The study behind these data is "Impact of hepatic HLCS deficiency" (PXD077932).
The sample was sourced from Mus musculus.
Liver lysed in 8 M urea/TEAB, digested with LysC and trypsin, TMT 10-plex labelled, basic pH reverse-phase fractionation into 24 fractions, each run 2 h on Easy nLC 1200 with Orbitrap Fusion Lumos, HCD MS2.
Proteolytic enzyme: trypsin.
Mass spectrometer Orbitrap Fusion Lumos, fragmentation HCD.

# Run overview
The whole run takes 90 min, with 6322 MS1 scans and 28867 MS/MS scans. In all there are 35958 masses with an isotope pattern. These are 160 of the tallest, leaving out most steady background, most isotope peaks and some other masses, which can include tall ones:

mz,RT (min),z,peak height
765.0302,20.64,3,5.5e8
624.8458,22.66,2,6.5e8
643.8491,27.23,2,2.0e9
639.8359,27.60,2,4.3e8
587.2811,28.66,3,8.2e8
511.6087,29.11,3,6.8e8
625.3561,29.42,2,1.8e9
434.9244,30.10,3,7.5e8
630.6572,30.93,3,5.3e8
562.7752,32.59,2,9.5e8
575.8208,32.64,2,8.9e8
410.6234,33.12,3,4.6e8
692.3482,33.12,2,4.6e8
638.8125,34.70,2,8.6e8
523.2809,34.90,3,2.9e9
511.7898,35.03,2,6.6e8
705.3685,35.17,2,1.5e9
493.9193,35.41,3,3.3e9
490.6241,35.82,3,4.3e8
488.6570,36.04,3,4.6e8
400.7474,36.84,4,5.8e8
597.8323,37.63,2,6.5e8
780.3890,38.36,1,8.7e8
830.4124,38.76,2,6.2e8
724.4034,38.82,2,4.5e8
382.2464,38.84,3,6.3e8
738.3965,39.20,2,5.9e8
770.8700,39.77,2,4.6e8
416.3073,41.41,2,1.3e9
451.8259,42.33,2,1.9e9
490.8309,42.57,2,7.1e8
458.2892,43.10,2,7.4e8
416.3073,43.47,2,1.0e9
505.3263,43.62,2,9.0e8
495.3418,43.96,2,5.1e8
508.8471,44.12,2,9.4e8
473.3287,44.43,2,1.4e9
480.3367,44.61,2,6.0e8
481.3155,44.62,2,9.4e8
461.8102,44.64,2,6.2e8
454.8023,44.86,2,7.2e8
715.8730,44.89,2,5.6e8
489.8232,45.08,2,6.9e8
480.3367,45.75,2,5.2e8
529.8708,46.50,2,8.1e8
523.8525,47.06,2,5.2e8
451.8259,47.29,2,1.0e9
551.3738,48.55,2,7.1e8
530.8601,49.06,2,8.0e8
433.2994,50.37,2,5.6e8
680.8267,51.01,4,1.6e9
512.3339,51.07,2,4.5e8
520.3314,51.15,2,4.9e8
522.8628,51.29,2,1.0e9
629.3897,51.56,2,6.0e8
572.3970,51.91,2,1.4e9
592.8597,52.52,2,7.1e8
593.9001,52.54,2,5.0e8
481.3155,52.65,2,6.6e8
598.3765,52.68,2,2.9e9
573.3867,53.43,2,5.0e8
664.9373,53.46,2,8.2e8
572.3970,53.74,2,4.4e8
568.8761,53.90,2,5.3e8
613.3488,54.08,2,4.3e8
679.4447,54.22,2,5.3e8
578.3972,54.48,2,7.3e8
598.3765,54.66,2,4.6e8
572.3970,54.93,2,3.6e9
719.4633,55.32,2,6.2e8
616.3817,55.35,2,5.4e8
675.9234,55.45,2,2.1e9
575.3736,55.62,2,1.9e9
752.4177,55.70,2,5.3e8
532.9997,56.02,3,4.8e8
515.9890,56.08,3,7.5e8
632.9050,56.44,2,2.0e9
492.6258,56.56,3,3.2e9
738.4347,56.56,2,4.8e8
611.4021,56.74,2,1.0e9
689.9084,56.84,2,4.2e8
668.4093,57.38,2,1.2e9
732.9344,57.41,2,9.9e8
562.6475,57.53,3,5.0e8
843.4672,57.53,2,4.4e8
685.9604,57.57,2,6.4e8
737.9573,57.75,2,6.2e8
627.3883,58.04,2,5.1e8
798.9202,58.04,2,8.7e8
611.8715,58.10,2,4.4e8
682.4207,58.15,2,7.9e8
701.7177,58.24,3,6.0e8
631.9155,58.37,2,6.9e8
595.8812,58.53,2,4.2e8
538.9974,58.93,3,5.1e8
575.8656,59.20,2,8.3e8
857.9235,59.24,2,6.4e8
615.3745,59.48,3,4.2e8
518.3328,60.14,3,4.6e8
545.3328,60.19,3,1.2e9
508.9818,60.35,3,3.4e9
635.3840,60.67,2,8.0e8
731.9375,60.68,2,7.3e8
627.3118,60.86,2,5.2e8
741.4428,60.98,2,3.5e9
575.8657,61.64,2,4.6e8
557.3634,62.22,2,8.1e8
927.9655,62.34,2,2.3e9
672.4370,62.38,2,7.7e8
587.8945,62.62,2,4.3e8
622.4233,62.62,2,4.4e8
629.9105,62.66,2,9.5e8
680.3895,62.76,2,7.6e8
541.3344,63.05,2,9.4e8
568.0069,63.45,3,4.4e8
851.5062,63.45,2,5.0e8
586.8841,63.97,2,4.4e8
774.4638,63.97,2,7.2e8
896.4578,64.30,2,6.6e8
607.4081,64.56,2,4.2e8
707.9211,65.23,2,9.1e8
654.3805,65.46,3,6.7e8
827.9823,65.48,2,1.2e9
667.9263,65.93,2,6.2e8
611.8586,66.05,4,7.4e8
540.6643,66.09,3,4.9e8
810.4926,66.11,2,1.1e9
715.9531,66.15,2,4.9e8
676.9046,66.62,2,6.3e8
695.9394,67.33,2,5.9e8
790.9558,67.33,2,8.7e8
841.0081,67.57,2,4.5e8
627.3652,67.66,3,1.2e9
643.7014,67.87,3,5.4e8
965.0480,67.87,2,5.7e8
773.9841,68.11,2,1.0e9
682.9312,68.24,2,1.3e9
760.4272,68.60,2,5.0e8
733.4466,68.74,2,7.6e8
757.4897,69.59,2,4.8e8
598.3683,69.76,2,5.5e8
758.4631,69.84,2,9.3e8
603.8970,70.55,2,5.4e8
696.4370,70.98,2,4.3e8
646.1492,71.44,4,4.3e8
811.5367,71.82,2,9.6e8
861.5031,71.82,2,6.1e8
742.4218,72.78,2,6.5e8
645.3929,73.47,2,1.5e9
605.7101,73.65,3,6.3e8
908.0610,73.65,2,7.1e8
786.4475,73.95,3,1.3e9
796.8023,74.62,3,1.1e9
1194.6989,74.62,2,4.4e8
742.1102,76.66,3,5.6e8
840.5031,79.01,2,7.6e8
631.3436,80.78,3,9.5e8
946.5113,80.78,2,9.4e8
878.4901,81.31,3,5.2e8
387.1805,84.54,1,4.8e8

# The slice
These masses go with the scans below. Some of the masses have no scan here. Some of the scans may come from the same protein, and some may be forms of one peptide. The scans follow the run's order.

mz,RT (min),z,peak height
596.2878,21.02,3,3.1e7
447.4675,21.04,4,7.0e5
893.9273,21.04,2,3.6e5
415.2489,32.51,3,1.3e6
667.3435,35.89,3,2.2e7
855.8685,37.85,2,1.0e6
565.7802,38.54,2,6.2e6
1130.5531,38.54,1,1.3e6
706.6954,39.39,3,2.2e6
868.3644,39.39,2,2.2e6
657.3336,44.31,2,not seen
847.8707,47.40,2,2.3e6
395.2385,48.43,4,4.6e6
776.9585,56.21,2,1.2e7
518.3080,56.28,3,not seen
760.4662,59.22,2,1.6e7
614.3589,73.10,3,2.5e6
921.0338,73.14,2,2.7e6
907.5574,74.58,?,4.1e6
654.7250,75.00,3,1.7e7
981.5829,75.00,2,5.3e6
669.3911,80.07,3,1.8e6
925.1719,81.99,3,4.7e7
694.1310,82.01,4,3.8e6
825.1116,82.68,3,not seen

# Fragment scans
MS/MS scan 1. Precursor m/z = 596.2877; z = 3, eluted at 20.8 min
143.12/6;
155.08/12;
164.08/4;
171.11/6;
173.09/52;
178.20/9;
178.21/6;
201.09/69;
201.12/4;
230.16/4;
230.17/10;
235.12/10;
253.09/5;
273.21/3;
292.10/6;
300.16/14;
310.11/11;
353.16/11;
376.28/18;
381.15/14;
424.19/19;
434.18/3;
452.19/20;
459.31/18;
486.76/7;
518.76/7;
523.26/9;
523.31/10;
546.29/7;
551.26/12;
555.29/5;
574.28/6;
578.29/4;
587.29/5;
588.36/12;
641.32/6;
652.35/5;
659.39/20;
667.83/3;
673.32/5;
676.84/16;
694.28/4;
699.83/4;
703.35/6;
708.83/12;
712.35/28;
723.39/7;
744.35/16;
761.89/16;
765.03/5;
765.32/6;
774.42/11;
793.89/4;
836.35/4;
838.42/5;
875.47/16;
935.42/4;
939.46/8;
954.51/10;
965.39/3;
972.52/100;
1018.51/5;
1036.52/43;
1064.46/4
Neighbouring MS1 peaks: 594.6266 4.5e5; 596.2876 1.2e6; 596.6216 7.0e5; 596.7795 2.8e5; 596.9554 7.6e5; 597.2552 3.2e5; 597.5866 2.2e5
First choice: AEVAAGDHPTDAEM[+15.9949]K[+229.1629] - confident, 99%
From: Peptidyl-prolyl cis-trans isomerase FKBP4 (Fkbp4, P30416)
Annotation: 173.09 [a2]; 201.09 [b2]; 230.17 [whole tag]; 300.16 [b3]; 310.11 [GDH internal]; 376.28 [y1]; 381.15 [AGDH internal]; 459.31 [y2-CH4SO]; 486.76 [y7-CH4SO^2]; 518.76 [y7^2]; 523.31 [y2]; 555.29 [y8-CH4SO^2]; 578.29 [y8-H2O^2]; 587.29 [y8^2]; 588.36 [y3-CH4SO]; 641.32 [y10-CH4SO^2]; 652.35 [y3]; 659.39 [y4-CH4SO]; 673.32 [y10^2]; 676.84 [y11-CH4SO^2]; 699.83 [y11-H2O^2]; 708.83 [y11^2]; 712.35 [y12-CH4SO^2]; 723.39 [y4]; 744.35 [y12^2]; 761.89 [y13-CH4SO^2]; 774.42 [y5-CH4SO]; 793.89 [y13^2]; 838.42 [y5]; 875.47 [y6-CH4SO]; 939.46 [y6]; 972.52 [y7-CH4SO]; 1018.51 [y7-H2O]; 1036.52 [y7]; 1064.46 [b11]

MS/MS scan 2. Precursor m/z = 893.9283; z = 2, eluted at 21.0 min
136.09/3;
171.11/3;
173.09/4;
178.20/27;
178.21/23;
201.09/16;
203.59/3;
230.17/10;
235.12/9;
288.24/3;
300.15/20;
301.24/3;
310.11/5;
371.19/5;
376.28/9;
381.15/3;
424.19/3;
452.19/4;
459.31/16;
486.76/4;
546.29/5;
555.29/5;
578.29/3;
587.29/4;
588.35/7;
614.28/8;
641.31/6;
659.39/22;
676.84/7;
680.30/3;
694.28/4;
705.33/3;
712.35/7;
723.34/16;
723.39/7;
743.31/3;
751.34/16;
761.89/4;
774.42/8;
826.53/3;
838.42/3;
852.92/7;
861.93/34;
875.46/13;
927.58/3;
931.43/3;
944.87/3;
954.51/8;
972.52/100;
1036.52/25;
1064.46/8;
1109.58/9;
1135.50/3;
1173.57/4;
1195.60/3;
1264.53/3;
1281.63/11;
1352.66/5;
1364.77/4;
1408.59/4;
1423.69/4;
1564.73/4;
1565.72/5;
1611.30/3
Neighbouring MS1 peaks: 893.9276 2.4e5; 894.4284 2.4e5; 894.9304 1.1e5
The same neutral mass as scan 1, at another charge and at about the same time. Shared peaks include that scan's b2, b3, b11, y1, y4, y5, y7 and y8^2.
First choice: AEVAAGDHPTDAEM[+15.9949]K[+229.1629] - confident, 99%
From: Peptidyl-prolyl cis-trans isomerase FKBP4 (Fkbp4, P30416)
Annotation: 173.09 [a2]; 201.09 [b2]; 230.17 [whole tag]; 300.15 [b3]; 310.11 [GDH internal]; 371.19 [b4]; 376.28 [y1]; 381.15 [AGDH internal]; 459.31 [y2-CH4SO]; 555.29 [y8-CH4SO^2]; 578.29 [y8-H2O^2]; 587.29 [y8^2]; 588.35 [y3-CH4SO]; 614.28 [b7]; 659.39 [y4-CH4SO]; 723.34 [a8]; 723.39 [y4]; 751.34 [b8]; 774.42 [y5-CH4SO]; 838.42 [y5]; 861.93 [parent-CH4SO^2]; 875.46 [y6-CH4SO]; 931.43 [b10-H2O]; 972.52 [y7-CH4SO]; 1036.52 [y7]; 1064.46 [b11]; 1109.58 [y8-CH4SO]; 1135.50 [b12]; 1173.57 [y8]; 1264.53 [b13]; 1281.63 [y10-CH4SO]; 1352.66 [y11-CH4SO]

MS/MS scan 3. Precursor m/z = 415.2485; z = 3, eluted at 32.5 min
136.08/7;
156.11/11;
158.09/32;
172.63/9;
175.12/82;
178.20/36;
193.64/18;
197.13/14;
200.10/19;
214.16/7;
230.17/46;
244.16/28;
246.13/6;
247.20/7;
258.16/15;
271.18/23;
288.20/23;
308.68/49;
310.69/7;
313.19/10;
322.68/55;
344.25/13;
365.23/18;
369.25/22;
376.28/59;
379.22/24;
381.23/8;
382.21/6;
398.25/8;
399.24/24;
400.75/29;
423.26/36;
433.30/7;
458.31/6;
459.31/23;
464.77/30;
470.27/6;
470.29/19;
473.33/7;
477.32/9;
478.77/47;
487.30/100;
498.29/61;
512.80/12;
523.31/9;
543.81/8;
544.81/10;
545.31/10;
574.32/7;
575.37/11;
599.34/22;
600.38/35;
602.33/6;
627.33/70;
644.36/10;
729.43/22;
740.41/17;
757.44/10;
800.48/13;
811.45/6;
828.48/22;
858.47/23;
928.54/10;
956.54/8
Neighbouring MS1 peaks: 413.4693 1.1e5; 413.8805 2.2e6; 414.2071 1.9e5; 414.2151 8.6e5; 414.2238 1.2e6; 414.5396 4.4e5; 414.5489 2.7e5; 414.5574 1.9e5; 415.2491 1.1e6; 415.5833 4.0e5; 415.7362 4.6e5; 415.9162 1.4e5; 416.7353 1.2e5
First choice: [+229.1629]-REELAQIR - confident, 99%
From: NEDD8 ultimate buster 1 (Nub1, P54729)
Annotation: 158.09 [y1-NH3]; 175.12 [y1]; 193.64 [b1^2]; 200.10 [AQ internal]; 230.17 [whole tag]; 258.16 [b2^2]; 271.18 [y2-NH3]; 288.20 [y2]; 313.19 [LAQ internal]; 322.68 [b3^2]; 379.22 [b4^2]; 398.25 [y3-H2O]; 399.24 [y3-NH3]; 470.27 [y4-NH3]; 478.77 [b6^2]; 487.30 [y4]; 498.29 [b2-NH3]; 600.38 [y5]; 627.33 [b3-NH3]; 644.36 [b3]; 729.43 [y6]; 740.41 [b4-NH3]; 757.44 [b4]; 800.48 [a5]; 811.45 [b5-NH3]; 828.48 [b5]; 858.47 [y7]; 928.54 [a6]; 956.54 [b6]

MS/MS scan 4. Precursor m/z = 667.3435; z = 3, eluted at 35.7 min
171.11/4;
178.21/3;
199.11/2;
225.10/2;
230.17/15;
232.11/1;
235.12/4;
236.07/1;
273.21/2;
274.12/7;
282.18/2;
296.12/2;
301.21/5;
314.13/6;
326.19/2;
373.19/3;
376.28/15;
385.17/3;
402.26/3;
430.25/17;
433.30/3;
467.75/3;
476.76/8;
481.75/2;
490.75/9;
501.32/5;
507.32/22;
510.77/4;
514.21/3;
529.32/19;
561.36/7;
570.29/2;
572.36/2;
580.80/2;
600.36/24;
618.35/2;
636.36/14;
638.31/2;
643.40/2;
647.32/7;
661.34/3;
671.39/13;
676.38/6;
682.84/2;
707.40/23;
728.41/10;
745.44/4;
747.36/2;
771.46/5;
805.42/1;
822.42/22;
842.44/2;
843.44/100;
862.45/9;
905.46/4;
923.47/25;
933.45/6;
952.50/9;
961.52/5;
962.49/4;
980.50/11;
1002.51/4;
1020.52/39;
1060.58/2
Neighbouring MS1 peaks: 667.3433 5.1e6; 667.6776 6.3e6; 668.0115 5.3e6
First choice: [+229.1629]-AEVAAGDHPTDAEMK[+229.1629] - confident, 99%
From: Peptidyl-prolyl cis-trans isomerase FKBP4 (Fkbp4, P30416)
Annotation: 171.11 [VA internal]; 199.11 [PT internal]; 230.17 [whole tag]; 235.12 [HP internal]; 273.21 [a1]; 296.12 [PTD-H2O internal]; 301.21 [b1]; 314.13 [PTD internal]; 376.28 [y1]; 385.17 [PTDA internal]; 402.26 [a2]; 430.25 [b2]; 481.75 [b8-H2O^2]; 490.75 [b8^2]; 501.32 [a3]; 507.32 [y2]; 510.77 [y7^2]; 514.21 [PTDAE internal]; 529.32 [b3]; 570.29 [y8-H2O^2]; 572.36 [a4]; 580.80 [b10-H2O^2]; 600.36 [b4]; 618.35 [y3-H2O]; 636.36 [y3]; 638.31 [b11-H2O^2]; 643.40 [a5]; 647.32 [b11^2]; 661.34 [parent-H2O^3]; 671.39 [b5]; 682.84 [b12^2]; 707.40 [y4]; 728.41 [b6]; 747.36 [b13^2]; 822.42 [y5]; 843.44 [b7]; 905.46 [y6-H2O]; 923.47 [y6]; 952.50 [a8]; 962.49 [b8-H2O]; 980.50 [b8]; 1002.51 [y7-H2O]; 1020.52 [y7]

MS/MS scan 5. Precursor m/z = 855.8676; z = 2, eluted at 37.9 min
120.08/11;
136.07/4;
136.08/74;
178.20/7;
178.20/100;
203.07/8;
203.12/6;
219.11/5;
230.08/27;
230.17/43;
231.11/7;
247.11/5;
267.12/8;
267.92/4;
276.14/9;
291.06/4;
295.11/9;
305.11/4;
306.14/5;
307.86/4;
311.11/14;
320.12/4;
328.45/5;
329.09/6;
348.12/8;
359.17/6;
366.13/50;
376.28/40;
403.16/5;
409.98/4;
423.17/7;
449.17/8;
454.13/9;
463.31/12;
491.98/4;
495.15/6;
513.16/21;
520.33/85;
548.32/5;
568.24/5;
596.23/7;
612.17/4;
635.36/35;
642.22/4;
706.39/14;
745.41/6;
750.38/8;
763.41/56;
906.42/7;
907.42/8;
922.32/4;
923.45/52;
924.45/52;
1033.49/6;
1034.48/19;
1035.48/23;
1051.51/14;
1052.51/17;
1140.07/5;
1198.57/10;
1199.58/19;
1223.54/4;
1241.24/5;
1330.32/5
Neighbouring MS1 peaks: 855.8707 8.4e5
First choice: SDYM[+15.9949]FQC[+57.0215]GADGSK[+229.1629] - confident, 99%
From: Glutathione synthetase (Gss, P51855)
Annotation: 120.08 [F immonium]; 136.08 [Y immonium]; 203.07 [b2]; 230.17 [whole tag]; 267.12 [M[+15.9949]F-CO internal]; 276.14 [FQ internal]; 295.11 [M[+15.9949]F internal]; 311.11 [YM[+15.9949] internal]; 348.12 [b3-H2O]; 366.13 [b3]; 376.28 [y1]; 423.17 [M[+15.9949]FQ internal]; 449.17 [b4-CH4SO]; 463.31 [y2]; 495.15 [b4-H2O]; 513.16 [b4]; 520.33 [y3]; 596.23 [b5-CH4SO]; 635.36 [y4]; 642.22 [b5-H2O]; 706.39 [y5]; 745.41 [y6-H2O]; 763.41 [y6]; 906.42 [y7-NH3]; 907.42 [y7-NH3 13C]; 923.45 [y7]; 924.45 [y7 13C]; 1033.49 [y8-H2O]; 1034.48 [y8-NH3]; 1035.48 [y8-NH3 13C]; 1051.51 [y8]; 1052.51 [y8 13C]; 1198.57 [y9]

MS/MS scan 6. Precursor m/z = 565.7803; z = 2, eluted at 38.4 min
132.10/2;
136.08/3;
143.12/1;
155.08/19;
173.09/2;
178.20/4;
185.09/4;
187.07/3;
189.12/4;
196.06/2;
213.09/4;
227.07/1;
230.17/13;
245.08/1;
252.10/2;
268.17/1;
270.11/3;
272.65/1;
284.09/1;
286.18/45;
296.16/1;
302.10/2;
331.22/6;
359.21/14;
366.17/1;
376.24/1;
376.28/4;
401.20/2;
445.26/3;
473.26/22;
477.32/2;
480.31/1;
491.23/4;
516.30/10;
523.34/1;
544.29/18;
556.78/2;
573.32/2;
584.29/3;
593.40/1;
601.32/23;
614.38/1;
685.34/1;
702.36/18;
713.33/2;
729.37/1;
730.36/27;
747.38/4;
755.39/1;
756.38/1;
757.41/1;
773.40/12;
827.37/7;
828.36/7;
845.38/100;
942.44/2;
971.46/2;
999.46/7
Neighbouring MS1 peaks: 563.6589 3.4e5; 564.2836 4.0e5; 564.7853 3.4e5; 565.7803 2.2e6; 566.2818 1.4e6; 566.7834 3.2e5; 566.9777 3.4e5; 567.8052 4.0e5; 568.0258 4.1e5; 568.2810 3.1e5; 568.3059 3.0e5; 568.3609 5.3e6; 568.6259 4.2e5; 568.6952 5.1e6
First choice: [+229.1629]-ENAGEDPGL - confident, 99%
From: Dermcidin (DCD, P81605, Homo sapiens), a common contaminant
Annotation: 132.10 [y1]; 155.08 [PG internal]; 185.09 [DP-CO internal]; 187.07 [GE internal]; 189.12 [y2]; 213.09 [DP internal]; 227.07 [ED-H2O internal]; 230.17 [whole tag]; 245.08 [ED internal]; 268.17 [y3-H2O]; 270.11 [DPG internal]; 284.09 [GED-H2O internal]; 286.18 [y3]; 302.10 [GED internal]; 331.22 [a1]; 359.21 [b1]; 401.20 [y4]; 445.26 [a2]; 473.26 [b2]; 516.30 [a3]; 544.29 [b3]; 556.78 [parent-H2O^2]; 573.32 [a4]; 584.29 [b4-NH3]; 601.32 [b4]; 702.36 [a5]; 713.33 [b5-NH3]; 730.36 [b5]; 827.37 [b6-H2O]; 828.36 [b6-NH3]; 845.38 [b6]; 942.44 [b7]; 971.46 [a8]; 999.46 [b8]

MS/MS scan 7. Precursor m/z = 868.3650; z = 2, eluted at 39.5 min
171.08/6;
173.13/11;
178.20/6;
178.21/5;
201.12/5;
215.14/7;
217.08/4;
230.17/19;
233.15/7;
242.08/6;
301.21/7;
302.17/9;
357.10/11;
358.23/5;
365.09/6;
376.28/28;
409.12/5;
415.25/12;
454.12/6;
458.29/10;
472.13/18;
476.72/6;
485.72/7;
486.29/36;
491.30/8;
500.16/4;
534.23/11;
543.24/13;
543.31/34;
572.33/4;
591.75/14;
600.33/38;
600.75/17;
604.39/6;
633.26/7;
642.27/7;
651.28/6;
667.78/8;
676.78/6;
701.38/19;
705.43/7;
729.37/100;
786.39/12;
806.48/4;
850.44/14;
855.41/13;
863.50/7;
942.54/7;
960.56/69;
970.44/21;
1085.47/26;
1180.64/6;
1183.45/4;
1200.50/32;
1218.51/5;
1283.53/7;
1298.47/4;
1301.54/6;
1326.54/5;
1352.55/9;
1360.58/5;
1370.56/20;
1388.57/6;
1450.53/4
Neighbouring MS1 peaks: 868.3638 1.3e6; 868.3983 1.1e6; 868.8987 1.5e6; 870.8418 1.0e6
First choice: none found

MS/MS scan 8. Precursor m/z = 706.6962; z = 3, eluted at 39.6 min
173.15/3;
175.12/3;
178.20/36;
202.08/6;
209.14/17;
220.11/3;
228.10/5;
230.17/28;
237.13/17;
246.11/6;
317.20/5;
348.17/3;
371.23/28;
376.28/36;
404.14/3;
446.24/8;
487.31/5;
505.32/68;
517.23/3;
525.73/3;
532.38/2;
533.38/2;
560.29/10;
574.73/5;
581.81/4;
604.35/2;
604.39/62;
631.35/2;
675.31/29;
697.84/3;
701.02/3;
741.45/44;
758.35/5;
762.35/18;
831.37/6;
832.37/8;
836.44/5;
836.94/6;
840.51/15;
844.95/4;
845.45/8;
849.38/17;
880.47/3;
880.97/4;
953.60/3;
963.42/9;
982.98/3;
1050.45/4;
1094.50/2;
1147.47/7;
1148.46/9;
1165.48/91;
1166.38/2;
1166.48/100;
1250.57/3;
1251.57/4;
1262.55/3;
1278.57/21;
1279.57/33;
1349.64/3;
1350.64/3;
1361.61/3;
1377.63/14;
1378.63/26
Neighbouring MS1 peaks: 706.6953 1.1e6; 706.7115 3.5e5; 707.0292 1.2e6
First choice: [+229.1629]-SENN[+0.9840]SSNSDIVHVEK[+229.1629] - confident, 98%
From: Bcl-2-like protein 13 (Bcl2l13, P59017)
Annotation: 202.08 [SN internal]; 209.14 [VH-CO internal]; 230.17 [whole tag]; 237.13 [VH internal]; 317.20 [b1]; 371.23 [y4^2]; 376.28 [y1]; 404.14 [NN[+0.9840]SS internal]; 446.24 [b2]; 487.31 [y2-H2O]; 505.32 [y2]; 560.29 [b3]; 604.39 [y3]; 675.31 [b4]; 701.02 [parent-NH3^3]; 741.45 [y4]; 762.35 [b5]; 831.37 [b6-H2O]; 840.51 [y5]; 849.38 [b6]; 953.60 [y6]; 963.42 [b7]; 1050.45 [b8]; 1147.47 [b9-H2O]; 1148.46 [b9-NH3]; 1165.48 [b9]; 1166.48 [b9 13C]; 1250.57 [a10]; 1278.57 [b10]; 1349.64 [a11]; 1350.64 [a11 13C]; 1377.63 [b11]

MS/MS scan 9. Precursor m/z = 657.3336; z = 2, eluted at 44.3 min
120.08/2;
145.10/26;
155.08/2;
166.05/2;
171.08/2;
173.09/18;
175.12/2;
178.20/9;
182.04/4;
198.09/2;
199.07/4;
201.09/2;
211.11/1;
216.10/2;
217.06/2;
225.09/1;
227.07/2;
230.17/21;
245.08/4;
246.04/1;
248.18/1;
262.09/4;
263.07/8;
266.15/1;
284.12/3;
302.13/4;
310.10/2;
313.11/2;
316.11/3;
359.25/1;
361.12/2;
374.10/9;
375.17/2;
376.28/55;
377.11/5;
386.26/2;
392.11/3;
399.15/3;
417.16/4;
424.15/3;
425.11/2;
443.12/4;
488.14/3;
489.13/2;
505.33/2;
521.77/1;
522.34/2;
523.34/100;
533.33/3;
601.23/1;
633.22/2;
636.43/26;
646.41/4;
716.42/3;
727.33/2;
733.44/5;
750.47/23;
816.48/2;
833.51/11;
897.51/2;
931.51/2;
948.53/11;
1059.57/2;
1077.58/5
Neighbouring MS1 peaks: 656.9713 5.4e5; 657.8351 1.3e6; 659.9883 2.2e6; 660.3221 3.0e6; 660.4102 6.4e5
First choice: TAEDM[+15.9949]NLFK[+229.1629] - confident, 99%
From: Acyl-CoA 6-desaturase (Fads2, Q9Z0R9)
Annotation: 120.08 [F immonium]; 145.10 [a2]; 155.08 [b2-H2O]; 173.09 [b2]; 201.09 [AE internal]; 227.07 [ED-H2O internal]; 230.17 [whole tag]; 245.08 [ED internal]; 262.09 [M[+15.9949]N internal]; 263.07 [DM[+15.9949] internal]; 284.12 [b3-H2O]; 302.13 [b3]; 316.11 [AED internal]; 359.25 [y1-NH3]; 374.10 [EDM[+15.9949]-H2O internal]; 375.17 [M[+15.9949]NL internal]; 376.28 [y1]; 377.11 [DM[+15.9949]N internal]; 392.11 [EDM[+15.9949] internal]; 399.15 [b4-H2O]; 417.16 [b4]; 505.33 [y2-H2O]; 523.34 [y2]; 636.43 [y3]; 727.33 [b7-CH4SO]; 733.44 [y4-NH3]; 750.47 [y4]; 833.51 [y5-CH4SO]; 897.51 [y5]; 948.53 [y6-CH4SO]; 1077.58 [y7-CH4SO]

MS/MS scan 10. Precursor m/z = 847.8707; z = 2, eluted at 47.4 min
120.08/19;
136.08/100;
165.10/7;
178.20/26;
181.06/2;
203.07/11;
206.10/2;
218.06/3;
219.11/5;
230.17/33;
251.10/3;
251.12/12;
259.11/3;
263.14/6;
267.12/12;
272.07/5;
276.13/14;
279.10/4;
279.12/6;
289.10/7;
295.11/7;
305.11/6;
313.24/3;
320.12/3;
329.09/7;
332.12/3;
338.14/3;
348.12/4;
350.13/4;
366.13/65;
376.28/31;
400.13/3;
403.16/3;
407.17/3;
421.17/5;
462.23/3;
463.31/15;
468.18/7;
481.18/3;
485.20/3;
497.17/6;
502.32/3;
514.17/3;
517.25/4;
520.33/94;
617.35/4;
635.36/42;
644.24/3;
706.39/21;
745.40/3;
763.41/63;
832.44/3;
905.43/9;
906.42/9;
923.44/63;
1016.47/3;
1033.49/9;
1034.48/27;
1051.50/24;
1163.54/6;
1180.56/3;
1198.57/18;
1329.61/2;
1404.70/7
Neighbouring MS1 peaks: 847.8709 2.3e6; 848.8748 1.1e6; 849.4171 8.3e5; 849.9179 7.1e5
Compared with scan 5, this peptide measures about 15.99 Da lighter. Recurring here: scan 5's y2, y3, y4, y5, y6, y7, y8 and y9. Shifted by that mass: scan 5's b4 to 497.17.
First choice: SDYMFQC[+57.0215]GADGSK[+229.1629] - confident, 99%
From: Glutathione synthetase (Gss, P51855)
Annotation: 120.08 [F immonium]; 136.08 [Y immonium]; 203.07 [b2]; 218.06 [C[+57.0215]G internal]; 230.17 [whole tag]; 251.10 [DY-CO internal]; 251.12 [MF-CO internal]; 267.12 [YM-CO internal]; 276.13 [FQ internal]; 279.10 [DY internal]; 279.12 [MF internal]; 289.10 [QC[+57.0215] internal]; 295.11 [YM internal]; 338.14 [a3]; 348.12 [b3-H2O]; 366.13 [b3]; 376.28 [y1]; 407.17 [MFQ internal]; 462.23 [y7^2]; 463.31 [y2]; 497.17 [b4]; 502.32 [y3-H2O]; 517.25 [y8-H2O^2]; 520.33 [y3]; 617.35 [y4-H2O]; 635.36 [y4]; 644.24 [b5]; 706.39 [y5]; 745.40 [y6-H2O]; 763.41 [y6]; 905.43 [y7-H2O]; 906.42 [y7-NH3]; 923.44 [y7]; 1033.49 [y8-H2O]; 1034.48 [y8-NH3]; 1051.50 [y8]; 1180.56 [y9-H2O]; 1198.57 [y9]; 1329.61 [y10]

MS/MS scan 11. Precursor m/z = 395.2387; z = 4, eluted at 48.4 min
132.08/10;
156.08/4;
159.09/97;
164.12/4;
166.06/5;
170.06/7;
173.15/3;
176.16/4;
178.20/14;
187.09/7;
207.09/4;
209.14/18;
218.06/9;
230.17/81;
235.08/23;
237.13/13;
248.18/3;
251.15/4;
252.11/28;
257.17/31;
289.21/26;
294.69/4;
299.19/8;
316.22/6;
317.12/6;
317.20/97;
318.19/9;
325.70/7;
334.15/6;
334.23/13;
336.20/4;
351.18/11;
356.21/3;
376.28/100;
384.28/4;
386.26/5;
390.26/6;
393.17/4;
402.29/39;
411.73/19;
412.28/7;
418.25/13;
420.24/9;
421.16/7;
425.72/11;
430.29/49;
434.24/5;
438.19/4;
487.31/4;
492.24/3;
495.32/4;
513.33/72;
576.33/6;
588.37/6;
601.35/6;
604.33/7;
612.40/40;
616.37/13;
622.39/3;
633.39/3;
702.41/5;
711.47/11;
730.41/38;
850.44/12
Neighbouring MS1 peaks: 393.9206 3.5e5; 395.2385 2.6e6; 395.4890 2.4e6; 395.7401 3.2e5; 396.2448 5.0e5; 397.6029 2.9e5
First choice: [+229.1629]-SIWNHVVHK[+229.1629] - confident, 99%
From: Acyl-CoA 6-desaturase (Fads2, Q9Z0R9)
Annotation: 159.09 [W immonium]; 209.14 [HV-CO internal]; 230.17 [whole tag]; 237.13 [HV internal]; 252.11 [NH internal]; 257.17 [y2^2]; 289.21 [a1]; 317.20 [b1]; 336.20 [HVV internal]; 351.18 [NHV internal]; 376.28 [y1]; 402.29 [a2]; 412.28 [b2-H2O]; 425.72 [b5-NH3^2]; 430.29 [b2]; 434.24 [b5^2]; 438.19 [WNH internal]; 495.32 [y2-H2O]; 513.33 [y2]; 588.37 [a3]; 612.40 [y3]; 616.37 [b3]; 702.41 [a4]; 711.47 [y4]; 730.41 [b4]; 850.44 [b5-NH3]

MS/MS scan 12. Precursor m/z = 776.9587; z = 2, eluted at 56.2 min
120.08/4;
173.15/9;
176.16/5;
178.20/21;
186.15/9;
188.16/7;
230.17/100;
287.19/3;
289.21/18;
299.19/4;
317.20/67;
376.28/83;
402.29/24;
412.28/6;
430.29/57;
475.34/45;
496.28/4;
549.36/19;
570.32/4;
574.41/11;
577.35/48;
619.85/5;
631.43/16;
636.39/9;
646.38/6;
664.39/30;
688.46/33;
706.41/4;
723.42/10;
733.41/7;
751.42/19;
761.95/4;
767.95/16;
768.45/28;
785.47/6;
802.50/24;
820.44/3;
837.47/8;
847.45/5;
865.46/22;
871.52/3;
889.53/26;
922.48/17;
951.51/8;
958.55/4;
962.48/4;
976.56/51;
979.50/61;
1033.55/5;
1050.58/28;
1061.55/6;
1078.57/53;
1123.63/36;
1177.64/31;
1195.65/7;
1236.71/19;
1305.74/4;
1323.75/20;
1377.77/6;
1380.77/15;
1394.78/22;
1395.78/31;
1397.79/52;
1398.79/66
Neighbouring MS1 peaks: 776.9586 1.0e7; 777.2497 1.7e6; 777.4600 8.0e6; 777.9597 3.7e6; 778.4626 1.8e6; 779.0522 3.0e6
First choice: [+229.1629]-SLFSSNGGVVK[+229.1629] - confident, 99%
From: Polypyrimidine tract-binding protein 1 (Ptbp1, P17225)
Annotation: 120.08 [F immonium]; 230.17 [whole tag]; 289.21 [a1]; 317.20 [b1]; 376.28 [y1]; 402.29 [a2]; 412.28 [b2-H2O]; 430.29 [b2]; 475.34 [y2]; 549.36 [a3]; 574.41 [y3]; 577.35 [b3]; 631.43 [y4]; 636.39 [a4]; 646.38 [b4-H2O]; 664.39 [b4]; 688.46 [y5]; 723.42 [a5]; 733.41 [b5-H2O]; 751.42 [b5]; 767.95 [parent-H2O^2]; 768.45 [parent-NH3^2]; 785.47 [y6-NH3]; 802.50 [y6]; 837.47 [a6]; 847.45 [b6-H2O]; 865.46 [b6]; 871.52 [y7-H2O]; 889.53 [y7]; 922.48 [b7]; 951.51 [a8]; 958.55 [y8-H2O]; 962.48 [b8-NH3]; 976.56 [y8]; 979.50 [b8]; 1050.58 [a9]; 1061.55 [b9-NH3]; 1078.57 [b9]; 1123.63 [y9]; 1177.64 [b10]; 1236.71 [y10]

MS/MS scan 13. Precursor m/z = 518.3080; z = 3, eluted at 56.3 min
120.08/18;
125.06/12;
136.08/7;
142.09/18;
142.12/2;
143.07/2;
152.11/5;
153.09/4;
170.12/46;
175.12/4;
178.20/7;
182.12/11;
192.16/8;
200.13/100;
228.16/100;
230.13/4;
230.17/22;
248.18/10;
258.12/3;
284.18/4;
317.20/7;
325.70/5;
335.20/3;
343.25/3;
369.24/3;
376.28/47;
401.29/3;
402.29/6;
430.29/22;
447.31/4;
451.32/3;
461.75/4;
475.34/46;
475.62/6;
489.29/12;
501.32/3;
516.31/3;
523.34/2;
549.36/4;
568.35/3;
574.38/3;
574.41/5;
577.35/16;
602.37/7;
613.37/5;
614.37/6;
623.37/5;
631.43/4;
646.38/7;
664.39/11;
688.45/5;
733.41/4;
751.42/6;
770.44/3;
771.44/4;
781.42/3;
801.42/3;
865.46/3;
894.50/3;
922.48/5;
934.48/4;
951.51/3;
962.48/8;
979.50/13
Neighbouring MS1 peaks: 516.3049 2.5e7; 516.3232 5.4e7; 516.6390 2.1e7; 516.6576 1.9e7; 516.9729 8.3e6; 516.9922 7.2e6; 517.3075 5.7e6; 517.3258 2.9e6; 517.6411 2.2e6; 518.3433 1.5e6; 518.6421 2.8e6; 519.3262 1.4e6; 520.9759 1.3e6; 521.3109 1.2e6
Same neutral mass as scan 12, at another charge and at about the same time. Shared peaks include scan 12's b6, b7, b8, y1, y2, y3, y4 and y5.
First choice: [+229.1629]-SLFSSNGGVVK[+229.1629] - confident, 99%
From: Polypyrimidine tract-binding protein 1 (Ptbp1, P17225)
Annotation: 120.08 [F immonium]; 230.17 [whole tag]; 317.20 [b1]; 376.28 [y1]; 402.29 [a2]; 430.29 [b2]; 475.34 [y2]; 549.36 [a3]; 574.41 [y3]; 577.35 [b3]; 631.43 [y4]; 646.38 [b4-H2O]; 664.39 [b4]; 688.45 [y5]; 733.41 [b5-H2O]; 751.42 [b5]; 865.46 [b6]; 922.48 [b7]; 951.51 [a8]; 962.48 [b8-NH3]; 979.50 [b8]

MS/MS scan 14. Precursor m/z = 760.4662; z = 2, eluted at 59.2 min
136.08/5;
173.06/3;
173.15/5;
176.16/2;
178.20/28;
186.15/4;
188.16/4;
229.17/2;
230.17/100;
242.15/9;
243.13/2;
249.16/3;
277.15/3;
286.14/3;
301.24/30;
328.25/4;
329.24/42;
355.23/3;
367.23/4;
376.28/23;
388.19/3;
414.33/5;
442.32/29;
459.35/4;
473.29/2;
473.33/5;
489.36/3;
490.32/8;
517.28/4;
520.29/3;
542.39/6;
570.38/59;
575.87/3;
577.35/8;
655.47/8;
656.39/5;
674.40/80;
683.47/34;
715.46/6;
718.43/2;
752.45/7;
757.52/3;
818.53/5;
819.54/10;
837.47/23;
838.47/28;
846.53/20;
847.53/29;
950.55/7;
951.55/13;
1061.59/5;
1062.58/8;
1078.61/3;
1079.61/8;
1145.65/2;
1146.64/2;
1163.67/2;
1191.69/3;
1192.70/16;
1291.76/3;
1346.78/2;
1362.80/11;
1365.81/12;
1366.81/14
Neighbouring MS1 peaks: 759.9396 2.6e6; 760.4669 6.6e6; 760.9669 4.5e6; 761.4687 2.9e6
First choice: [+229.1629]-VLQLYPSNK[+229.1629] - confident, 99%
From: Peptidyl-prolyl cis-trans isomerase FKBP4 (Fkbp4, P30416)
Annotation: 136.08 [Y immonium]; 230.17 [whole tag]; 242.15 [LQ internal]; 249.16 [LY-CO internal]; 277.15 [LY internal]; 301.24 [a1]; 329.24 [b1]; 355.23 [LQL internal]; 376.28 [y1]; 414.33 [a2]; 442.32 [b2]; 473.29 [y2-NH3]; 490.32 [y2]; 542.39 [a3]; 570.38 [b3]; 577.35 [y3]; 655.47 [a4]; 656.39 [y4-H2O]; 674.40 [y4]; 683.47 [b4]; 818.53 [a5]; 837.47 [y5]; 846.53 [b5]; 950.55 [y6]; 1061.59 [y7-NH3]; 1078.61 [y7]; 1191.69 [y8]

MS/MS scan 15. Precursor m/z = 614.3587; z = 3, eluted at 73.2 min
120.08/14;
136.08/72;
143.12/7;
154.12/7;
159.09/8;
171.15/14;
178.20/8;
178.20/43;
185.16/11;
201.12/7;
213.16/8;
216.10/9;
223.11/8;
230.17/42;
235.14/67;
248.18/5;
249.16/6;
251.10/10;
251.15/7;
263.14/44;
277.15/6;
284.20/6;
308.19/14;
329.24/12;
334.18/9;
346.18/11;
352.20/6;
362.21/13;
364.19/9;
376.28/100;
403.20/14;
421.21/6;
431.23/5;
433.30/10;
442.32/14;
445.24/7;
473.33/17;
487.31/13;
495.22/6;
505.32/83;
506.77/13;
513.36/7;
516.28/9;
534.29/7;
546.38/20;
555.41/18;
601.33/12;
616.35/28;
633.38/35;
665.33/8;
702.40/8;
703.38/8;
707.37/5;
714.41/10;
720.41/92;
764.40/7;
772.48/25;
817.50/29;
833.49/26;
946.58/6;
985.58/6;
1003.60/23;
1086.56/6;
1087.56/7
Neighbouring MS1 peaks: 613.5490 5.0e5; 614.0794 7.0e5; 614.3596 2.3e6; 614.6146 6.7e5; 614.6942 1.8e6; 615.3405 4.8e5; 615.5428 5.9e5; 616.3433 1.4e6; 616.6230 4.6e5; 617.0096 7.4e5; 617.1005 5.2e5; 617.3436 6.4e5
First choice: YVVLSYLGLLSQEK[+229.1629] - confident, 99%
From: Bcl-2-like protein 13 (Bcl2l13, P59017)
Annotation: 136.08 [Y immonium]; 185.16 [VL-CO internal]; 201.12 [LS internal]; 213.16 [VL internal]; 216.10 [SQ internal]; 223.11 [SY-CO internal]; 230.17 [whole tag]; 235.14 [a2]; 249.16 [YL-CO internal]; 251.10 [SY internal]; 263.14 [b2]; 277.15 [YL internal]; 284.20 [LGL internal]; 308.19 [y3-H2O^2]; 334.18 [YLG internal]; 346.18 [LSY-H2O internal]; 352.20 [y4-NH3^2]; 362.21 [b3]; 364.19 [LSY internal]; 376.28 [y1]; 421.21 [SYLG internal]; 487.31 [y2-H2O]; 505.32 [y2]; 616.35 [y3-NH3]; 633.38 [y3]; 702.40 [y4-H2O]; 703.38 [y4-NH3]; 707.37 [b6-H2O]; 720.41 [y4]; 833.49 [y5]; 946.58 [y6]; 985.58 [y7-H2O]; 1003.60 [y7]

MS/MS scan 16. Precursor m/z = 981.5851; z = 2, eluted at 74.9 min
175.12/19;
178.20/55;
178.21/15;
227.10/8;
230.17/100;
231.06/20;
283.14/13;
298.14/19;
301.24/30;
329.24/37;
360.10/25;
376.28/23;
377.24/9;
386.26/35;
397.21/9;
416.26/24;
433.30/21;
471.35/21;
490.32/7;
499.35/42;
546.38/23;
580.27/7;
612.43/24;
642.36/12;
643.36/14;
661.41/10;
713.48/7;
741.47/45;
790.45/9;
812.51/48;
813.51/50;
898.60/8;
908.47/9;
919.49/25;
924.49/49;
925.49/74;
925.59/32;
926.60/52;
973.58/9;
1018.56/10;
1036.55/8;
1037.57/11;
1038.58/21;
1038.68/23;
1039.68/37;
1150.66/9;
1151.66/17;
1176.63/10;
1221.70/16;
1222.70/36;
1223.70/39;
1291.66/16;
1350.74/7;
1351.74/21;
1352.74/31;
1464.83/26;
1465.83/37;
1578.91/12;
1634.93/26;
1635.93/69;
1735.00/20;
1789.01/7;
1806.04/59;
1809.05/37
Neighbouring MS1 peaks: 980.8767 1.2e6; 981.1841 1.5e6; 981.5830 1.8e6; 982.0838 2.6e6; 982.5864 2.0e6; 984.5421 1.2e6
First choice: [+229.1629]-VGLLEALLPGQPEAVAR - confident, 99%
From: Glutathione synthetase (Gss, P51855)
Annotation: 175.12 [y1]; 230.17 [whole tag]; 283.14 [PGQ internal]; 298.14 [PEA internal]; 301.24 [a1]; 329.24 [b1]; 386.26 [b2]; 397.21 [PEAV internal]; 416.26 [y4]; 471.35 [a3]; 499.35 [b3]; 580.27 [PGQPEA internal]; 612.43 [b4]; 642.36 [y6]; 713.48 [a5]; 741.47 [b5]; 812.51 [b6]; 813.51 [b6 13C]; 924.49 [y9]; 925.59 [b7]; 1037.57 [y10]; 1038.68 [b8]; 1150.66 [y11]; 1221.70 [y12]; 1350.74 [y13]

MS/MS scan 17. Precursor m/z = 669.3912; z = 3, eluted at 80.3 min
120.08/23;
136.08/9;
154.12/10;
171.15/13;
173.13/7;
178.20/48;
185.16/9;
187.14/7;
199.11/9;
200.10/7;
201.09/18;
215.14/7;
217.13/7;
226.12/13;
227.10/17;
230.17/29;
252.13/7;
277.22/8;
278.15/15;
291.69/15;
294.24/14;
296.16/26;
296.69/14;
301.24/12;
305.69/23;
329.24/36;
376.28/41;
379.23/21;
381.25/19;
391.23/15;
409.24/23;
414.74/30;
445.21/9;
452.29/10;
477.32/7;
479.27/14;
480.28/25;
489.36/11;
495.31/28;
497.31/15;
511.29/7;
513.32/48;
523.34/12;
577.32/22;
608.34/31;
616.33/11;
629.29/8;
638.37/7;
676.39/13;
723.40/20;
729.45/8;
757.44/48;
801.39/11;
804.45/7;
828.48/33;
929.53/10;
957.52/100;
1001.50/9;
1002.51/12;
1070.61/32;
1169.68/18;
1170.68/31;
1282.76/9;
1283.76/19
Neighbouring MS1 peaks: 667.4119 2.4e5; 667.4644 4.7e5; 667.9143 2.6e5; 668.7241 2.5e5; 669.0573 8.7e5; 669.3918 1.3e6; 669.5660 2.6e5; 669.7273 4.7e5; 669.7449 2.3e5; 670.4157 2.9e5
First choice: [+229.1629]-VPSPFAELVLPPTIAQP isolated at M+1 - confident, 99%
From: Thymidine phosphorylase (Tymp, Q99N42)
Annotation: 120.08 [F immonium]; 226.12 [y2-H2O]; 227.10 [y2-NH3]; 230.17 [whole tag]; 278.15 [PPT-H2O internal]; 296.16 [PPT internal]; 301.24 [a1]; 329.24 [b1]; 409.24 [LPPT internal]; 445.21 [PFAE internal]; 480.28 [PPTIA internal]; 495.31 [b3-H2O]; 511.29 [y5-H2O]; 513.32 [b3]; 608.34 [y6-H2O]; 629.29 [PSPFAE internal]; 723.40 [y7]; 729.45 [a5]; 757.44 [b5]; 828.48 [b6]; 929.53 [a7]; 957.52 [b7]; 1070.61 [b8]; 1169.68 [b9]; 1170.68 [b9 13C]; 1282.76 [b10]; 1283.76 [b10 13C]

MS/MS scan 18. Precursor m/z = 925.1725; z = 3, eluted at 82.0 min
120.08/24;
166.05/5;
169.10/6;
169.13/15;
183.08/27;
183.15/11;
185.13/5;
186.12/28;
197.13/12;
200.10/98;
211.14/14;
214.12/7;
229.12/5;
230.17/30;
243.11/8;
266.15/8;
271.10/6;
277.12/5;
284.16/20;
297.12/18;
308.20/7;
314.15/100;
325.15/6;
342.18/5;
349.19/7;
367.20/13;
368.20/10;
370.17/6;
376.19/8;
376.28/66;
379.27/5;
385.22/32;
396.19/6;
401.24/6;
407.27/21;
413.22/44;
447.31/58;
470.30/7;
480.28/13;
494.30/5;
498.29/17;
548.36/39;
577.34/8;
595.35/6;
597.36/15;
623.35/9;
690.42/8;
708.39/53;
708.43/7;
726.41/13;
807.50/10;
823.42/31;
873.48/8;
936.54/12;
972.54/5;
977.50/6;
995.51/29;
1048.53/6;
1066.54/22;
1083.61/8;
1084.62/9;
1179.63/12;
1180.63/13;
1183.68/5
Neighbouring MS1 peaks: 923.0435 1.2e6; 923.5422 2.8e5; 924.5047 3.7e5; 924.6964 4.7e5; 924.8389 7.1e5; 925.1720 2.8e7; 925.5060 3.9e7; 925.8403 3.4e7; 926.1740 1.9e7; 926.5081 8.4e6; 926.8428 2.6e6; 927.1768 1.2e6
First choice: AQNVPLPVSTLVEFVIAATDC[+57.0215]TAK[+229.1629] - confident, 99%
From: Alpha-2-HS-glycoprotein (Ahsg, P29699)
Annotation: 120.08 [F immonium]; 169.13 [VP-CO internal]; 183.08 [b2-NH3]; 183.15 [PL-CO internal]; 185.13 [IA internal]; 186.12 [NV-CO internal]; 197.13 [VP internal]; 200.10 [b2]; 211.14 [PL internal]; 214.12 [NV internal]; 229.12 [VE internal]; 230.17 [whole tag]; 243.11 [QN internal]; 266.15 [PVS-H2O internal]; 277.12 [EF internal]; 284.16 [PVS internal]; 297.12 [b3-NH3]; 308.20 [PLP internal]; 314.15 [b3]; 342.18 [QNV internal]; 376.19 [VEF internal]; 376.28 [y1]; 385.22 [a4]; 396.19 [b4-NH3]; 401.24 [VSTL internal]; 407.27 [VPLP internal]; 413.22 [b4]; 447.31 [y2]; 494.30 [PLPVS internal]; 498.29 [PVSTL internal]; 548.36 [y3]; 595.35 [PLPVST internal]; 597.36 [PVSTLV internal]; 623.35 [b6]; 708.39 [y4]; 823.42 [y5]; 977.50 [y7-H2O]; 995.51 [y7]; 1048.53 [y8-H2O]; 1066.54 [y8]; 1179.63 [y9]; 1180.63 [y9 13C]

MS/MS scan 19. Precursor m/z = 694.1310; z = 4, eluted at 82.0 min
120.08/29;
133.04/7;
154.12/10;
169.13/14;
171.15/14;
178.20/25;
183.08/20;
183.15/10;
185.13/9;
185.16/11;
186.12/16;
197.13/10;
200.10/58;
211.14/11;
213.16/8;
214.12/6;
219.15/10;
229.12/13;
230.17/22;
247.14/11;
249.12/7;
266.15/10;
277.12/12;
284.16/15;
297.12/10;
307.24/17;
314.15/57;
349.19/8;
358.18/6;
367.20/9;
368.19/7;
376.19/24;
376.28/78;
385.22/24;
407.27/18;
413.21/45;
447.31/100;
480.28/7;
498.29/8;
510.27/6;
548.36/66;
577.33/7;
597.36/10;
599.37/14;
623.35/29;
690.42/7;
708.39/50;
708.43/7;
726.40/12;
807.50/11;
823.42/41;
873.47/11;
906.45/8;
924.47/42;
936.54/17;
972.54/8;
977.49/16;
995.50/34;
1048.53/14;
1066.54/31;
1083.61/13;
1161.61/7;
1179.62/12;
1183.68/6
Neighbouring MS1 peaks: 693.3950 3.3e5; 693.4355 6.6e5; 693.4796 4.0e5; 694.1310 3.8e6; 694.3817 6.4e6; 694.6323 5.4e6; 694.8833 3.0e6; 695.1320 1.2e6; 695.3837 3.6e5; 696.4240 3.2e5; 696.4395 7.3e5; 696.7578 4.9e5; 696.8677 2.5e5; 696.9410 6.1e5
The same neutral mass as scan 18, in a different charge state and at about the same time. The peaks in common include scan 18's y1, y2, y3, y4, y5, y7, y8 and y9.
First choice: AQNVPLPVSTLVEFVIAATDC[+57.0215]TAK[+229.1629] - confident, 99%
From: Alpha-2-HS-glycoprotein (Ahsg, P29699)
Annotation: 120.08 [F immonium]; 133.04 [C(cam) immonium]; 169.13 [VP-CO internal]; 183.08 [b2-NH3]; 183.15 [PL-CO internal]; 185.13 [IA internal]; 185.16 [LV-CO internal]; 186.12 [NV-CO internal]; 197.13 [VP internal]; 200.10 [b2]; 211.14 [PL internal]; 213.16 [LV internal]; 214.12 [NV internal]; 219.15 [FV-CO internal]; 229.12 [VE internal]; 230.17 [whole tag]; 247.14 [FV internal]; 249.12 [EF-CO internal]; 266.15 [PVS-H2O internal]; 277.12 [EF internal]; 284.16 [PVS internal]; 297.12 [b3-NH3]; 314.15 [b3]; 358.18 [VEF-H2O internal]; 376.19 [VEF internal]; 376.28 [y1]; 385.22 [a4]; 407.27 [VPLP internal]; 413.21 [b4]; 447.31 [y2]; 498.29 [PVSTL internal]; 510.27 [b5]; 548.36 [y3]; 597.36 [PVSTLV internal]; 623.35 [b6]; 708.39 [y4]; 823.42 [y5]; 906.45 [y6-H2O]; 924.47 [y6]; 977.49 [y7-H2O]; 995.50 [y7]; 1048.53 [y8-H2O]; 1066.54 [y8]; 1161.61 [y9-H2O]; 1179.62 [y9]

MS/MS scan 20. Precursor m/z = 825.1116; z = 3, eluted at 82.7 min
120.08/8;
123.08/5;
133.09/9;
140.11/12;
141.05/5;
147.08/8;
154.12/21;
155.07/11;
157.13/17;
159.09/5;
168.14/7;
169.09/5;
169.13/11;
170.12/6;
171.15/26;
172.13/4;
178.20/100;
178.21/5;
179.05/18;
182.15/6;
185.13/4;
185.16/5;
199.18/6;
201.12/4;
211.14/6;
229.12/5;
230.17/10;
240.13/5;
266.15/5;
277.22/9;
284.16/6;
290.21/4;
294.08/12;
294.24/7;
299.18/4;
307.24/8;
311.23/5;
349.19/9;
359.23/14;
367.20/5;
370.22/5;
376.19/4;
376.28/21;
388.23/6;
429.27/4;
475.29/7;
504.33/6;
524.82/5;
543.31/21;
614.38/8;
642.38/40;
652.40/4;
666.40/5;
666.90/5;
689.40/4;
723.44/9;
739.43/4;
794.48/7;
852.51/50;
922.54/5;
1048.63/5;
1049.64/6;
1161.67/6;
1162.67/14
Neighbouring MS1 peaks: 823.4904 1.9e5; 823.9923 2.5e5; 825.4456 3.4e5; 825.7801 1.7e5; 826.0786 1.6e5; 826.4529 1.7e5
First choice: [+229.1629]-AQNVPLPVSTLVEFVIAATDC[+57.0215] - probable, 90%
From: Alpha-2-HS-glycoprotein (Ahsg, P29699)
Annotation: 120.08 [F immonium]; 179.05 [y1]; 230.17 [whole tag]; 266.15 [PVS-H2O internal]; 284.16 [PVS internal]; 294.08 [y2]; 376.19 [VEF internal]; 429.27 [b2]; 543.31 [b3]; 614.38 [a4]; 642.38 [b4]; 739.43 [b5]; 852.51 [b6]; 1048.63 [b8]; 1049.64 [b8 13C]

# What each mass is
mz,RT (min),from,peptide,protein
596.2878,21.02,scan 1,AEVAAGDHPTDAEM[+15.9949]K[+229.1629],Fkbp4
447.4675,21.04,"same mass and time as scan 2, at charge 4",AEVAAGDHPTDAEM[+15.9949]K[+229.1629],Fkbp4
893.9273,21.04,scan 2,AEVAAGDHPTDAEM[+15.9949]K[+229.1629],Fkbp4
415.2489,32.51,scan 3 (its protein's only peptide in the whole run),[+229.1629]-REELAQIR,Nub1 (rests on one peptide)
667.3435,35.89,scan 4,[+229.1629]-AEVAAGDHPTDAEMK[+229.1629],Fkbp4
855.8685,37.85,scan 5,SDYM[+15.9949]FQC[+57.0215]GADGSK[+229.1629],Gss
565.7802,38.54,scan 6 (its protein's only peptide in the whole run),[+229.1629]-ENAGEDPGL,"DCD of Homo sapiens, a contaminant (rests on one peptide)"
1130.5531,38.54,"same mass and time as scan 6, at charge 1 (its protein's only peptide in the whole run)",[+229.1629]-ENAGEDPGL,"DCD of Homo sapiens, a contaminant (rests on one peptide)"
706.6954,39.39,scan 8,[+229.1629]-SENN[+0.9840]SSNSDIVHVEK[+229.1629],Bcl2l13
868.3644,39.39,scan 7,unknown,-
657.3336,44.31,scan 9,TAEDM[+15.9949]NLFK[+229.1629],Fads2
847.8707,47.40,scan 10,SDYMFQC[+57.0215]GADGSK[+229.1629],Gss
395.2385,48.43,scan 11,[+229.1629]-SIWNHVVHK[+229.1629],Fads2
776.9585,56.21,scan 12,[+229.1629]-SLFSSNGGVVK[+229.1629],Ptbp1
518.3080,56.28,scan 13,[+229.1629]-SLFSSNGGVVK[+229.1629],Ptbp1
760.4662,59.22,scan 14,[+229.1629]-VLQLYPSNK[+229.1629],Fkbp4
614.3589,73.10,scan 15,YVVLSYLGLLSQEK[+229.1629],Bcl2l13
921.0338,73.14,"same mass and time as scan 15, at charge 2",YVVLSYLGLLSQEK[+229.1629],Bcl2l13
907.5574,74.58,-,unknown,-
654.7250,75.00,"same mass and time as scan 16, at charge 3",[+229.1629]-VGLLEALLPGQPEAVAR,Gss
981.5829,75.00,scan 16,[+229.1629]-VGLLEALLPGQPEAVAR,Gss
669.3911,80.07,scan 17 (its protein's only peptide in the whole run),[+229.1629]-VPSPFAELVLPPTIAQP isolated at M+1,Tymp (rests on one peptide)
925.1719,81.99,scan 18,AQNVPLPVSTLVEFVIAATDC[+57.0215]TAK[+229.1629],Ahsg
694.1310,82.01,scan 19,AQNVPLPVSTLVEFVIAATDC[+57.0215]TAK[+229.1629],Ahsg
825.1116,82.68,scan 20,[+229.1629]-AQNVPLPVSTLVEFVIAATDC[+57.0215],Ahsg

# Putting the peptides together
- Scans 1, 2, 4 and 14: 2 peptides of Peptidyl-prolyl cis-trans isomerase FKBP4 (Fkbp4, P30416). These scans cover residues 379-387 and 427-441 of its 458 residues.
- Scans 5, 10 and 16: 2 peptides of Glutathione synthetase (Gss, P51855). These scans cover residues 126-138 and 314-330 of its 474 residues.
- Scans 8 and 15: 2 peptides of Bcl-2-like protein 13 (Bcl2l13, P59017). These scans cover residues 17-30 and 295-309 of its 434 residues.
- Scans 9 and 11: 2 peptides of Acyl-CoA 6-desaturase (Fads2, Q9Z0R9). These scans cover residues 119-127 and 191-199 of its 444 residues.
- Scans 18, 19 and 20: 2 peptides of Alpha-2-HS-glycoprotein (Ahsg, P29699). These scans cover residues 188-211 of its 345 residues.